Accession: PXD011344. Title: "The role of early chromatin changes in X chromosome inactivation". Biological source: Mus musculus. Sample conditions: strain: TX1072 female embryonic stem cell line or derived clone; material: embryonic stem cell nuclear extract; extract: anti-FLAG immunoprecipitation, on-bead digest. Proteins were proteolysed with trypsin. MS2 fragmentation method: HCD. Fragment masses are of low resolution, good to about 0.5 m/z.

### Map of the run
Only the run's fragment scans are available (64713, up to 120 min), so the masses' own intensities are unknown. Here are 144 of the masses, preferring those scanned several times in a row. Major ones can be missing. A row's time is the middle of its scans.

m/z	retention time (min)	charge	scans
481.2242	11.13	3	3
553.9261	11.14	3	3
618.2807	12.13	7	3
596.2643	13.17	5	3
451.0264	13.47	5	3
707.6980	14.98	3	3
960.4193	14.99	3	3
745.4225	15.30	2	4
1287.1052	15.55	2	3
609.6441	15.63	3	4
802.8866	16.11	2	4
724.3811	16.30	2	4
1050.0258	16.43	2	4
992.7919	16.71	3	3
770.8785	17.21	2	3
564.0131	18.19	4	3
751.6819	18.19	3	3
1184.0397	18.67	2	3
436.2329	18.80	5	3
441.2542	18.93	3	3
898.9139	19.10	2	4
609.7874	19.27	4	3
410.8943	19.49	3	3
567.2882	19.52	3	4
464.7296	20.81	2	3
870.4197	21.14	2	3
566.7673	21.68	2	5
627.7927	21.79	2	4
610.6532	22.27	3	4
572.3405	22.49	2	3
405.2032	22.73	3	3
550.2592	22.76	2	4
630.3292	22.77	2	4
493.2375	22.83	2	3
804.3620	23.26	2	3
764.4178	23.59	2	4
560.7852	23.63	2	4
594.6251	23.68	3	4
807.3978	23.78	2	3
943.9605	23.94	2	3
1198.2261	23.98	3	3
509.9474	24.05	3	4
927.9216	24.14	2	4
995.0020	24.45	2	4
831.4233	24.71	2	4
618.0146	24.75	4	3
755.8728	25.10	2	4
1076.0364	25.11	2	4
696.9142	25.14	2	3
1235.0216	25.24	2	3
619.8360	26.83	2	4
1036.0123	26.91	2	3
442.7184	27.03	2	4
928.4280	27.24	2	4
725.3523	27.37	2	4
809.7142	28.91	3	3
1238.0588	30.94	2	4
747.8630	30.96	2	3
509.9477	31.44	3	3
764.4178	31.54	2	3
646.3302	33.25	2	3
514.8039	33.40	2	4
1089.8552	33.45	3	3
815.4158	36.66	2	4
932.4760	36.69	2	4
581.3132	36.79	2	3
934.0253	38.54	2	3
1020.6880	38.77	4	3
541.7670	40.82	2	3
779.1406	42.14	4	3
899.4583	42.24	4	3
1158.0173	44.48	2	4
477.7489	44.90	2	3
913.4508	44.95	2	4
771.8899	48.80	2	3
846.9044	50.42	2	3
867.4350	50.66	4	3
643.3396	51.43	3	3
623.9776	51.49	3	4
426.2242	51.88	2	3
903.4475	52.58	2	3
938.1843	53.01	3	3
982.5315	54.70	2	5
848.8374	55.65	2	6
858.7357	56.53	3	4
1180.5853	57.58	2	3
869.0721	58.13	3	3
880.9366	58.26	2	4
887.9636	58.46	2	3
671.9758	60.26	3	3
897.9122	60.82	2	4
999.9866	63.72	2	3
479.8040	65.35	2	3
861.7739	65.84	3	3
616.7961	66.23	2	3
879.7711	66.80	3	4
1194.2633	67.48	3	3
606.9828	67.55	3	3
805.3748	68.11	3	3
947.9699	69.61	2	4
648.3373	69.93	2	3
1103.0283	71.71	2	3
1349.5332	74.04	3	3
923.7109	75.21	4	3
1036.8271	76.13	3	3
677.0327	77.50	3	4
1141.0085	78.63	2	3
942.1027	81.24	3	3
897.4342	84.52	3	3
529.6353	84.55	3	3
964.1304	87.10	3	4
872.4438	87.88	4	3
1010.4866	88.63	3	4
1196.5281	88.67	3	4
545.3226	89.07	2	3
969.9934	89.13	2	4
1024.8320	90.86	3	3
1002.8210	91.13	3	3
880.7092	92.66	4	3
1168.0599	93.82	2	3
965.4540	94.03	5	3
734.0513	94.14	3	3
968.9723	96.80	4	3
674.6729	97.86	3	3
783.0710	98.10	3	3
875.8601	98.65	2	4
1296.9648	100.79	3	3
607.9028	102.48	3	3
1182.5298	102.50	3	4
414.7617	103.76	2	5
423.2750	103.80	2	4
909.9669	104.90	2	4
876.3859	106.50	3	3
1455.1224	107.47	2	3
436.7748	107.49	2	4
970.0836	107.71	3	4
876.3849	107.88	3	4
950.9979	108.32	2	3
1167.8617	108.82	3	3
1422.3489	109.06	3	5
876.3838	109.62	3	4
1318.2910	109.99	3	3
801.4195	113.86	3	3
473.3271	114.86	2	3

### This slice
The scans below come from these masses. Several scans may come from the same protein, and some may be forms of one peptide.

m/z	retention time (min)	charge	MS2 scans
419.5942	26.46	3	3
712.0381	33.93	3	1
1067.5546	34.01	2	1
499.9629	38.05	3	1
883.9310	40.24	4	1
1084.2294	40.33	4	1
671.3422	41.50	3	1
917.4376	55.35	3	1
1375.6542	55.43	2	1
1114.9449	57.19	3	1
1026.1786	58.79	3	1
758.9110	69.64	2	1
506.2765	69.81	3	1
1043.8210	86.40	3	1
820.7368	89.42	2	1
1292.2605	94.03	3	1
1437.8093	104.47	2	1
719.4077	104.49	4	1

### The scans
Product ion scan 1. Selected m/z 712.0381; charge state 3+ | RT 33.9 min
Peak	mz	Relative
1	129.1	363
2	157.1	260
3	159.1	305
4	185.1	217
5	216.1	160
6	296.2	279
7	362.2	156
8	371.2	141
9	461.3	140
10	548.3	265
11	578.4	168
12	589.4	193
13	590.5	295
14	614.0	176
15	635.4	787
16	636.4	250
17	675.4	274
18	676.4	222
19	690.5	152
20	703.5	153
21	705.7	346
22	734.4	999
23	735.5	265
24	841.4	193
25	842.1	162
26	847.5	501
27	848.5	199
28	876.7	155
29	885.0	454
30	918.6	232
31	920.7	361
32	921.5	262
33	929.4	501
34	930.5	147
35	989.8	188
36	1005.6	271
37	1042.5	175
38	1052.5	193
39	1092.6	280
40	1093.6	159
Candidate: GVSQEKDGQISSAIVSSVQSK (0.99)
Peak identities: a2 or y1-H2O = 129.1, b2 = 157.1, a3 or y2-H2O = 216.1, y3 = 362.2, y4 = 461.3, y5 = 548.3, y6 = 635.4, y6 13C = 636.4, y7 = 734.4, y7 13C = 735.5, y8 = 847.5, y8 13C = 848.5, y9 = 918.6, b9 = 929.4, b9 13C = 930.5, y19(2+) = 989.8, y10 = 1005.6, b10 = 1042.5, y11 = 1092.6, y11 13C = 1093.6

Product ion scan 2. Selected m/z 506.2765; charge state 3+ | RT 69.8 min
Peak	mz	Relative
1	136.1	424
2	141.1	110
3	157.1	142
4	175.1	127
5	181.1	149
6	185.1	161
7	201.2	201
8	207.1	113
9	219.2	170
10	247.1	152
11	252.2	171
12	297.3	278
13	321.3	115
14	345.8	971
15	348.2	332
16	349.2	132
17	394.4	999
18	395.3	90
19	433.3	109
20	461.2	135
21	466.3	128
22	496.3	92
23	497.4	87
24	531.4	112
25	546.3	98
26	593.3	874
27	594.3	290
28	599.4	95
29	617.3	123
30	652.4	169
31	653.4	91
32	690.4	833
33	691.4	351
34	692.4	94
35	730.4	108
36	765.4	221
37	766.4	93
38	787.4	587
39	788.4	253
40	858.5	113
Candidate: LAYLPTAPPPFSSR (0.99)
Peak identities: Y immonium = 136.1, a2 or y1-H2O = 157.1, y1 = 175.1, b2 = 185.1, y5(2+) = 297.3, y6(2+) = 345.8, b3 = 348.2, y3 = 349.2, y7(2+) = 394.4, a4 = 433.3, b4 = 461.2, y4 = 496.3, y5 = 593.3, y5 13C = 594.3, y6 = 690.4, y6 13C = 691.4, b7 = 730.4, y7 = 787.4, y7 13C = 788.4, y8 = 858.5

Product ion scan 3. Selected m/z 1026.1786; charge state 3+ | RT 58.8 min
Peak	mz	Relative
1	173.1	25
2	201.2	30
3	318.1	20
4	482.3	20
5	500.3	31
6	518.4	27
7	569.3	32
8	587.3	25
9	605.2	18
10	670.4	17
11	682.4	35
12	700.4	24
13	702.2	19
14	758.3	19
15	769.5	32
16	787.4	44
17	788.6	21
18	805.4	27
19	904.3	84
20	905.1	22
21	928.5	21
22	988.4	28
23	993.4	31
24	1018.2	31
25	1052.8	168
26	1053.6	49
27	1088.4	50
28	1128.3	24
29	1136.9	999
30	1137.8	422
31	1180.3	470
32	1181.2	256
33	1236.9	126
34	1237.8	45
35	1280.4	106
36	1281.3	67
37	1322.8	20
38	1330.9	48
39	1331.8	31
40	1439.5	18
Candidate: TVSETSLSPAPSLPEAAQRPEEPVPEAMR (0.90)
Peak identities: a2 = 173.1, b2 = 201.2, b5-H2O = 500.3, b5 = 518.4, b6-H2O = 587.3, b6 = 605.2, b7-H2O = 700.4, b8 = 805.4, y16(2+) = 904.3, y8 = 928.5, y19(2+) = 1052.8, y20(2+) = 1088.4, y21(2+) = 1136.9, y22(2+) = 1180.3, y23(2+) = 1236.9, y24(2+) = 1280.4, y25(2+) = 1330.9

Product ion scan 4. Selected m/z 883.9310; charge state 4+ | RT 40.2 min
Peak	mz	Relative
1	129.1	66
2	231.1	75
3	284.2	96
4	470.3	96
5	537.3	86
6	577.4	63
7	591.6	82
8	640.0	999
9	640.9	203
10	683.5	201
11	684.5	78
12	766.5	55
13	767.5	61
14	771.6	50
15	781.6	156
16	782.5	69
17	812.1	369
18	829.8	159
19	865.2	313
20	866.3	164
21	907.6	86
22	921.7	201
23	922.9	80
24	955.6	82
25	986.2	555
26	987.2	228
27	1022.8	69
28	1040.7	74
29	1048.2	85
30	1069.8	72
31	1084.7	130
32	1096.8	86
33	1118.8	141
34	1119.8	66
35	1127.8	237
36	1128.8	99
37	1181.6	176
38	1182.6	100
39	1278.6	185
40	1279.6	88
Candidate: RSPEPSKTSVLGSSEDAIEPVSPPEGMTEPGHAR isolated at M+1 (0.99)
Peak identities: a1 = 129.1, b5(2+) = 284.2, b4 = 470.3, y5 = 537.3, y11(2+) or b11(2+) = 591.6, y12(2+) = 640.0, y13(2+) = 683.5, y7 = 767.5, y15(2+) = 781.6, b16(2+) = 829.8, b17(2+) = 865.2, b18(2+) = 921.7, y9 = 955.6, b19(2+) = 986.2, b10 = 1069.8, b22-H2O(2+) = 1118.8, b22(2+) = 1127.8, y11 = 1181.6, y12 = 1278.6, y12 13C = 1279.6

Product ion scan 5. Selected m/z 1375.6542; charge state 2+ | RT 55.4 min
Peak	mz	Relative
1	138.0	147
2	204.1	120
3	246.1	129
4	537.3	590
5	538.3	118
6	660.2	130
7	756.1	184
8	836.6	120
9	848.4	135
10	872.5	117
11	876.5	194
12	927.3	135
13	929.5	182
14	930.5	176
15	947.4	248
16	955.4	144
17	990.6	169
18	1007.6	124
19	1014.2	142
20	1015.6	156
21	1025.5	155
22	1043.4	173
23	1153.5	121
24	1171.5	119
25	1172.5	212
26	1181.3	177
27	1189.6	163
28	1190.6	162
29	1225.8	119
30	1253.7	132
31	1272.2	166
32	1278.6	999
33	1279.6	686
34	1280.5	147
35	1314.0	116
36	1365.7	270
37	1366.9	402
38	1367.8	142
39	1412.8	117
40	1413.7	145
Candidate: TSVLGSSEDAIEPVSPPEGMTEPGHAR (0.90)
Peak identities: y2 = 246.1, y5 = 537.3, y5 13C = 538.3, a9 = 848.4, b9 = 876.5, b10-H2O = 929.5, b10 = 947.4, y9 = 955.4, b12-H2O = 1171.5, y11 = 1181.3, b12 = 1189.6, y12 = 1278.6, y12 13C = 1279.6, y13 = 1365.7, prec-H2O(2+) = 1366.9

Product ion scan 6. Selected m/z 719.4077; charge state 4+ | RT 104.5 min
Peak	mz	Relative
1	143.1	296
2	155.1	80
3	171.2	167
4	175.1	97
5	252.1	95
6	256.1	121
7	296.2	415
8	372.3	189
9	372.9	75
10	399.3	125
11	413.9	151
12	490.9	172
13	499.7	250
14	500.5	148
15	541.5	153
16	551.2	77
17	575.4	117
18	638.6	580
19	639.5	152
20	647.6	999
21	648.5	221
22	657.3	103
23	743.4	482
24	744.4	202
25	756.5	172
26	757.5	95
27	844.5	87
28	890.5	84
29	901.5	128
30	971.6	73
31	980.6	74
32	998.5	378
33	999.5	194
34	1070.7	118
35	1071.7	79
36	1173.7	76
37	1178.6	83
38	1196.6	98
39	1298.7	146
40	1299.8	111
Candidate: GIIDLSQVPHLPVLVPPTPGTPATAIDR (0.90)
Peak identities: a2 = 143.1, b2 = 171.2, y1 = 175.1, y7(2+) = 372.3, b4 = 399.3, b8(2+) or y8-H2O(2+) = 413.9, y10(2+) = 499.7, y5 = 575.4, y13(2+) = 647.6, y7 = 743.4, y7 13C = 744.4, y8 = 844.5, y9 = 901.5, y10-H2O = 980.6, y10 = 998.5, y10 13C = 999.5, b11 = 1173.7, y12-H2O = 1178.6, y12 = 1196.6

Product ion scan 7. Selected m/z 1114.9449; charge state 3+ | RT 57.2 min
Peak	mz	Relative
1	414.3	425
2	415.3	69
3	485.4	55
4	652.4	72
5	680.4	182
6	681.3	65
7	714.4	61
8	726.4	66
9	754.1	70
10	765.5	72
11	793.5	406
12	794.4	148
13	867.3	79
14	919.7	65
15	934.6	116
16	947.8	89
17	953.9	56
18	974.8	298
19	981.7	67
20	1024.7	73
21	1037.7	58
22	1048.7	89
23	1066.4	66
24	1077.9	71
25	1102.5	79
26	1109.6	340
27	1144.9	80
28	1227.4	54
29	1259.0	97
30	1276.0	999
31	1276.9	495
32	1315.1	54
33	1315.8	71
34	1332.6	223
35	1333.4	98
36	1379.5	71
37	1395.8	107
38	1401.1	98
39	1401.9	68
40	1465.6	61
Candidate: LSAEAAHLPHLRPLPESQPSSSPLLQTAPGIK (0.99)
Peak identities: y4 = 414.3, y4 13C = 415.3, y5 = 485.4, a7 = 652.4, b7 = 680.4, b7 13C = 681.3, y7 = 714.4, b14(2+) = 754.1, a8 = 765.5, b8 = 793.5, b8 13C = 794.4, b16(2+) = 867.3, y26(3+) = 934.6, b18(2+) = 974.8, y28(3+) = 981.7, y10 = 1037.7, y30(3+) = 1048.7, y21(2+) = 1102.5, y23(2+) = 1227.4, b24(2+) = 1259.0, y24(2+) = 1276.0, y25(2+) = 1332.6, b26(2+) = 1379.5, y14 = 1395.8, y26(2+) = 1401.1, b28(2+) = 1465.6

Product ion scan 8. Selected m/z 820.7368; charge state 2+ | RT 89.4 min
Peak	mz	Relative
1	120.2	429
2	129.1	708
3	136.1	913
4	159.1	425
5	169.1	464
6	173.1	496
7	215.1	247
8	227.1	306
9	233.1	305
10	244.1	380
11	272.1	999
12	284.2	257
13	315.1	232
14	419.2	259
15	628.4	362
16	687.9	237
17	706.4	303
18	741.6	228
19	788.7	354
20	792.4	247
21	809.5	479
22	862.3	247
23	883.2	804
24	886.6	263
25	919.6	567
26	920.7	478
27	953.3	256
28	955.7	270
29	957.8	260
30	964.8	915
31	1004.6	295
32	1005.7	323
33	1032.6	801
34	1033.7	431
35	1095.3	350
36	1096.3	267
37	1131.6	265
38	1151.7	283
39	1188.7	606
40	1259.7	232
Candidate: no peptide assigned

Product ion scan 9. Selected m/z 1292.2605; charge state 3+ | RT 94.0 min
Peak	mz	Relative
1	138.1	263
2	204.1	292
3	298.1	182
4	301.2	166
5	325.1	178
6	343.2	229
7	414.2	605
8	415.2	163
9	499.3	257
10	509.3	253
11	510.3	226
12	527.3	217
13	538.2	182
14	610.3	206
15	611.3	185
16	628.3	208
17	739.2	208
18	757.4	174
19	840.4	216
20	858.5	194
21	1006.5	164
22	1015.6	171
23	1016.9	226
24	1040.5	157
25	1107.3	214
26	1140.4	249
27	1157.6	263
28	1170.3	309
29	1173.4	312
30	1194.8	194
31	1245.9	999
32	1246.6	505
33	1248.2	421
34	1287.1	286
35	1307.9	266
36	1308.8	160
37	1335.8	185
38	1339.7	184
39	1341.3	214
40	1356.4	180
Candidate: LTQAITETPENSVPEAEVEDDEGWMSHVLQFEDK isolated at M+1 (0.85); alternatively another sequence or form (0.15)
Peak identities: b3-H2O = 325.1, b3 = 343.2, b4 = 414.2, b4 13C = 415.2, a5 = 499.3, b5-H2O = 509.3, b5 = 527.3, y4 = 538.2, b6-H2O = 610.3, b6 = 628.3, b7 = 757.4, b8-H2O = 840.4, b8 = 858.5, y26(3+) = 1006.5, y8 = 1015.6, y21(2+) = 1245.9, y33-H2O(3+) = 1248.2

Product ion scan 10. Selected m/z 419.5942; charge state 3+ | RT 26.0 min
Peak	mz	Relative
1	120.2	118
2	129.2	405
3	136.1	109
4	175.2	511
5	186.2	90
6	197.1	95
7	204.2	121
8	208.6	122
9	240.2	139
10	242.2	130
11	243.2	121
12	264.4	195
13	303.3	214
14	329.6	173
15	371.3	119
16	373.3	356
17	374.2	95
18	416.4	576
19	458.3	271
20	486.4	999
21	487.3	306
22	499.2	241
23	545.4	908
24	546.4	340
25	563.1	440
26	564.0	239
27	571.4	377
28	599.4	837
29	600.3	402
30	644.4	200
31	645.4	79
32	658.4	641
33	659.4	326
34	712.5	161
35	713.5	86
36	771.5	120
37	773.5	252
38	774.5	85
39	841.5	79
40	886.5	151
Candidate: LKNELLEIKR isolated at M+1 (0.90)
Peak identities: y1 = 175.2, b2 = 242.2, y2 = 303.3, y5(2+) = 329.6, y3 = 416.4, y4 = 545.4, y4 13C = 546.4, y5 = 658.4, y5 13C = 659.4, y6 = 771.5

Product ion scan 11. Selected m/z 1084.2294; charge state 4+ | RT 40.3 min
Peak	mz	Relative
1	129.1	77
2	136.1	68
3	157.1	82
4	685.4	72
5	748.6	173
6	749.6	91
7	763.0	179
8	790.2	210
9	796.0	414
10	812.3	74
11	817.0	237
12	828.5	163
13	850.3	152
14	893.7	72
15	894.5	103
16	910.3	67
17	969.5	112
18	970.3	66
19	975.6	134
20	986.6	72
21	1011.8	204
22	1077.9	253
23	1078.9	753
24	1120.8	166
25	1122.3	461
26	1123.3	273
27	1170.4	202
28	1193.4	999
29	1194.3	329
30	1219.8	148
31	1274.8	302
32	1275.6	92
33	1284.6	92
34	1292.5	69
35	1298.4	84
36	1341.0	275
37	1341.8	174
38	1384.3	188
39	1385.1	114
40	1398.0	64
Candidate: ALEETEEDHEEDPMMYPEMELESEKENKEQSQPKPK (0.90)
Peak identities: y1-H2O = 129.1, Y immonium = 136.1, a2 = 157.1, b13(2+) = 763.0, y20(3+) = 796.0, y7 = 812.3, b14(2+) = 828.5, y21(3+) = 850.3, b16(2+) = 975.6, y20(2+) = 1193.4, y21(2+) = 1274.8, a11 = 1284.6, y33(3+) = 1341.0, y34(3+) = 1384.3

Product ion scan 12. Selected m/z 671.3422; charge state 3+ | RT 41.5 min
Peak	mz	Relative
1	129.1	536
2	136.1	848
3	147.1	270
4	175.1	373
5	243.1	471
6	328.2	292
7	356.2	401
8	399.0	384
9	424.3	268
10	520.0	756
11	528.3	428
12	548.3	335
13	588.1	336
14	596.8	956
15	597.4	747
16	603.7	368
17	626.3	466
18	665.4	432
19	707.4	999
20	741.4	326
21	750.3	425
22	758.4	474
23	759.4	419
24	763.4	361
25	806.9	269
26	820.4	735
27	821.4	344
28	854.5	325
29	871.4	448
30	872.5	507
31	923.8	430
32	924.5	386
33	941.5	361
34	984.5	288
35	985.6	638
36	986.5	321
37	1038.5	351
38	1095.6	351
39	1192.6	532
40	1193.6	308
Candidate: AVHQAEALPGPSLDQWHR (0.99)
Peak identities: y1 = 175.1, y8(2+) = 520.0, y9(2+) = 548.3, y10(2+) = 596.8, y4 = 626.3, prec-H2O(3+) = 665.4, b7 = 707.4, y5 = 741.4, b15(2+) = 758.4, b8 = 820.4, b8 13C = 821.4, y6 = 854.5, y7 = 941.5, y8 = 1038.5, y9 = 1095.6, y10 = 1192.6, y10 13C = 1193.6

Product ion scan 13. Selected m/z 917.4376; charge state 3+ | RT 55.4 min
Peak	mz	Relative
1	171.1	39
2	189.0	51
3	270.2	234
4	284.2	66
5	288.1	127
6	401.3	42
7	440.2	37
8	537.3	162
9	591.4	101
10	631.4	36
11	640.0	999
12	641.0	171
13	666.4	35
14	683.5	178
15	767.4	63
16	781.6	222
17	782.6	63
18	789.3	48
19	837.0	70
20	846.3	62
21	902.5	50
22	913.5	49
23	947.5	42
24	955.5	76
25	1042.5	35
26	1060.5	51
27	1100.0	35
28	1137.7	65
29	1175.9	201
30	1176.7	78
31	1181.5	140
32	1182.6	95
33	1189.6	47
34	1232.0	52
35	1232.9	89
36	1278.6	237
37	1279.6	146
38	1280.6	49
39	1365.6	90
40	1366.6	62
The same neutral mass as scan 5, in a different charge state and at about the same time. Shared peaks include scan 5's b10, b12, y5, y9, y11, y12 and y13.
Candidate: TSVLGSSEDAIEPVSPPEGMTEPGHAR (0.99)
Peak identities: b2-H2O = 171.1, b2 = 189.0, b3-H2O = 270.2, b3 = 288.1, b4 = 401.3, y5 = 537.3, y11(2+) = 591.4, y12(2+) = 640.0, y6 = 666.4, y13(2+) = 683.5, y7 = 767.4, y15(2+) = 781.6, y16-H2O(2+) = 837.0, y17(2+) = 902.5, b10 = 947.5, y9 = 955.5, b11-H2O = 1042.5, b11 = 1060.5, y23(2+) or b24-H2O(2+) = 1175.9, y11 = 1181.5, y11 13C = 1182.6, b12 = 1189.6, y24(2+) = 1232.0, y12 = 1278.6, y12 13C = 1279.6, y13 = 1365.6, y13 13C = 1366.6

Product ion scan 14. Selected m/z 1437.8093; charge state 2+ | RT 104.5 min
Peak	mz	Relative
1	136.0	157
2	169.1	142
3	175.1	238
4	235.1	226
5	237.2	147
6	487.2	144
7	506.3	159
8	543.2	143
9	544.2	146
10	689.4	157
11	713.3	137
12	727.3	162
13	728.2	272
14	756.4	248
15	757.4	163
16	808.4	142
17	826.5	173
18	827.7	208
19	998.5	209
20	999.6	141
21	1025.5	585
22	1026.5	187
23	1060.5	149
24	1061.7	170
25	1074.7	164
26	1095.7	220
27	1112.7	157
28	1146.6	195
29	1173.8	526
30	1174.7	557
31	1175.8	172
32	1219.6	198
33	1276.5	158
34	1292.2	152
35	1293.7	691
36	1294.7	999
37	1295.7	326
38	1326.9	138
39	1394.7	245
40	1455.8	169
The same neutral mass as scan 6, at another charge and at about the same time. Recurring here: that scan's b11, y1 and y10.
Candidate: GIIDLSQVPHLPVLVPPTPGTPATAIDR (0.90)
Peak identities: y1 = 175.1, b7 = 727.3, b8-H2O = 808.4, b8 = 826.5, y10 = 998.5, y10 13C = 999.6, y20(2+) = 1025.5, b10 = 1060.5, y21(2+) = 1074.7, b11 = 1173.8, y13 = 1293.7

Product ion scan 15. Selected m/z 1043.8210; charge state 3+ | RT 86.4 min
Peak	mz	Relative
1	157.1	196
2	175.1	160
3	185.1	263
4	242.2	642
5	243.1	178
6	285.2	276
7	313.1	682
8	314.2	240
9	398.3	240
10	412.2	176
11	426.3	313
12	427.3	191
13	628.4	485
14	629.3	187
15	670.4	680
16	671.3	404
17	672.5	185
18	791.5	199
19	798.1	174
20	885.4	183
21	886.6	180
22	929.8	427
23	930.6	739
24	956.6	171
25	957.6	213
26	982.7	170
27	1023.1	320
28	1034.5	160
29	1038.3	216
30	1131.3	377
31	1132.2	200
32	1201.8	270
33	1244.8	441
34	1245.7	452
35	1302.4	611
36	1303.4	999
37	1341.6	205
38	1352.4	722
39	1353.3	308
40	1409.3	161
Candidate: ALGALVDSCAPGLCPDWDSWDASKPVNNAR isolated at M+1 (0.30); alternatively ALGALVDSCAPGLCPDWDSWDASKPVN(deam)NAR (0.10); alternatively ALGALVDSCAPGLCPDWDSWDASKPVNN(deam)AR (0.10); alternatively another sequence or form (0.50)
Peak identities for the first candidate: a2 or y1-H2O = 157.1, y1 = 175.1, b2 = 185.1, b3 = 242.2, a4 = 285.2, b4 = 313.1, a5 = 398.3, b5 = 426.3, y6 = 670.4, y8 = 885.4, y16(2+) = 929.8, y9 = 956.6, y22(2+) = 1201.8, y23(2+) = 1244.8, y24(2+) = 1302.4, y25(2+) = 1352.4

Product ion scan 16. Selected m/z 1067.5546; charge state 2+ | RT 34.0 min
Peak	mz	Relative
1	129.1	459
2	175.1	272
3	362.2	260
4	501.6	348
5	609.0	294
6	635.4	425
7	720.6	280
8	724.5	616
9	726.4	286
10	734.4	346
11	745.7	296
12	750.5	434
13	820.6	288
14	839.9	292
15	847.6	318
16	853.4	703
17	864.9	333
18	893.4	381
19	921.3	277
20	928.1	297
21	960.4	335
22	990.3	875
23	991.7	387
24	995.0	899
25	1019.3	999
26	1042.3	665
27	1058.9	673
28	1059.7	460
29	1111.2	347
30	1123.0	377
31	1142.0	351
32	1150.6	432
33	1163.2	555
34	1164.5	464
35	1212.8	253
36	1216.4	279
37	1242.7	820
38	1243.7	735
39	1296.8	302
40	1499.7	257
Same neutral mass as scan 1, in a different charge state and at about the same time. Recurring here: scan 1's y3, y6, y7 and y8.
Candidate: GVSQEKDGQISSAIVSSVQSK (0.90)
Peak identities: a2 = 129.1, y3 = 362.2, b12(2+) = 609.0, y6 = 635.4, b7-H2O = 726.4, y7 = 734.4, b15(2+) = 750.5, y8 = 847.6, prec-H2O(2+) = 1058.9, b12 = 1216.4, b15 = 1499.7

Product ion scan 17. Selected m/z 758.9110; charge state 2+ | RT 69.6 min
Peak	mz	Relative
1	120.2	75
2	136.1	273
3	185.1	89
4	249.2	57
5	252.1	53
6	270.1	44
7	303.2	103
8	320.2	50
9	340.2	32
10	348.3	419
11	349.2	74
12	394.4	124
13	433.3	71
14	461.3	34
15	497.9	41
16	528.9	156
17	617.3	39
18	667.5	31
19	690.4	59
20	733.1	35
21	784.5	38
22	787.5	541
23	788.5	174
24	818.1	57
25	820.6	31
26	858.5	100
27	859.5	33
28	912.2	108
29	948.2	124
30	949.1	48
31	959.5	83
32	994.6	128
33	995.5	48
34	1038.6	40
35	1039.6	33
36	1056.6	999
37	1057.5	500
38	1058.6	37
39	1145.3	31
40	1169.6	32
Same neutral mass as scan 2, at another charge and at about the same time. The peaks in common include scan 2's b2, b3, b4, y3, y6, y7, y7(2+) and y8.
Candidate: LAYLPTAPPPFSSR (0.99)
Peak identities: F immonium = 120.2, Y immonium = 136.1, b2 = 185.1, a3 = 320.2, b3 = 348.3, y3 = 349.2, y7(2+) = 394.4, a4 = 433.3, b4 = 461.3, y10(2+) = 528.9, y6 = 690.4, y7 = 787.5, y7 13C = 788.5, y8 = 858.5, y8 13C = 859.5, y9 = 959.5, y10-H2O = 1038.6, y10 = 1056.6, y10 13C = 1057.5, y11 = 1169.6

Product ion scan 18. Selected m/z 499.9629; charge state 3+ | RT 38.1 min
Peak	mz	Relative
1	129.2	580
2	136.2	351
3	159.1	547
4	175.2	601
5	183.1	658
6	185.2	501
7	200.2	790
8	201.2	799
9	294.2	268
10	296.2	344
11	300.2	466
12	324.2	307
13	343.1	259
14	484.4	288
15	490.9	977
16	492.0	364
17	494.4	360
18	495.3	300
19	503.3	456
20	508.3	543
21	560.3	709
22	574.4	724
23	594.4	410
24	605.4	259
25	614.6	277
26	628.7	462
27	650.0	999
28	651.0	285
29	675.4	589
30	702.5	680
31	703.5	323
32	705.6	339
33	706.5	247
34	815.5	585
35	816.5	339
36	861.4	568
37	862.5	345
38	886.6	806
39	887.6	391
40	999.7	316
Candidate: AQAEVLALQASLRK (0.99)
Peak identities: y1-H2O = 129.2, b2-NH3 = 183.1, b2 = 200.2, y4 = 503.3, y5 = 574.4, y11-H2O(2+) = 605.4, y11(2+) = 614.6, y12(2+) = 650.0, y6 = 702.5, y6 13C = 703.5, y7 = 815.5, y7 13C = 816.5, y8 = 886.6, y8 13C = 887.6, y9 = 999.7

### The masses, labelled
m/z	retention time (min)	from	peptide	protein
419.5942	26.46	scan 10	LKNELLEIKR isolated at M+1	-
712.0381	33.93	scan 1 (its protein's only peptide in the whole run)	GVSQEKDGQISSAIVSSVQSK	Sfswap (rests on one peptide)
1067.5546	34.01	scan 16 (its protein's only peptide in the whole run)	GVSQEKDGQISSAIVSSVQSK	Sfswap (rests on one peptide)
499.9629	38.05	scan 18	AQAEVLALQASLRK	Tacc3
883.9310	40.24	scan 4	RSPEPSKTSVLGSSEDAIEPVSPPEGMTEPGHAR isolated at M+1	Ncor2
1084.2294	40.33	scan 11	ALEETEEDHEEDPMMYPEMELESEKENKEQSQPKPK	Gjc1
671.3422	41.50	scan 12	AVHQAEALPGPSLDQWHR	Arl6ip4
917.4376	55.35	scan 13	TSVLGSSEDAIEPVSPPEGMTEPGHAR	Ncor2
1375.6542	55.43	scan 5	TSVLGSSEDAIEPVSPPEGMTEPGHAR	Ncor2
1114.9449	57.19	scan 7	LSAEAAHLPHLRPLPESQPSSSPLLQTAPGIK	Ncor2
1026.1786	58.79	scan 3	TVSETSLSPAPSLPEAAQRPEEPVPEAMR	Radil
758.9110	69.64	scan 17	LAYLPTAPPPFSSR	Ncor2
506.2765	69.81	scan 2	LAYLPTAPPPFSSR	Ncor2
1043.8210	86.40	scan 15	ALGALVDSCAPGLCPDWDSWDASKPVNNAR isolated at M+1 (only a guess)	Flna, if the peptide is right
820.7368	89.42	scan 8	no label	-
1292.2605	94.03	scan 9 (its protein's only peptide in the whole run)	LTQAITETPENSVPEAEVEDDEGWMSHVLQFEDK isolated at M+1	Cwc27 (rests on one peptide)
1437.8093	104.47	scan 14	GIIDLSQVPHLPVLVPPTPGTPATAIDR	Ncor2
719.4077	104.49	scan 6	GIIDLSQVPHLPVLVPPTPGTPATAIDR	Ncor2

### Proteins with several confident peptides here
- Scans 2, 4, 5, 6, 7, 13, 14 and 17: 5 peptides of Nuclear receptor corepressor 2 (Ncor2, Q9WU42). These scans cover residues 1701-1742, 2051-2082 and 2160-2193 of its 2472 residues.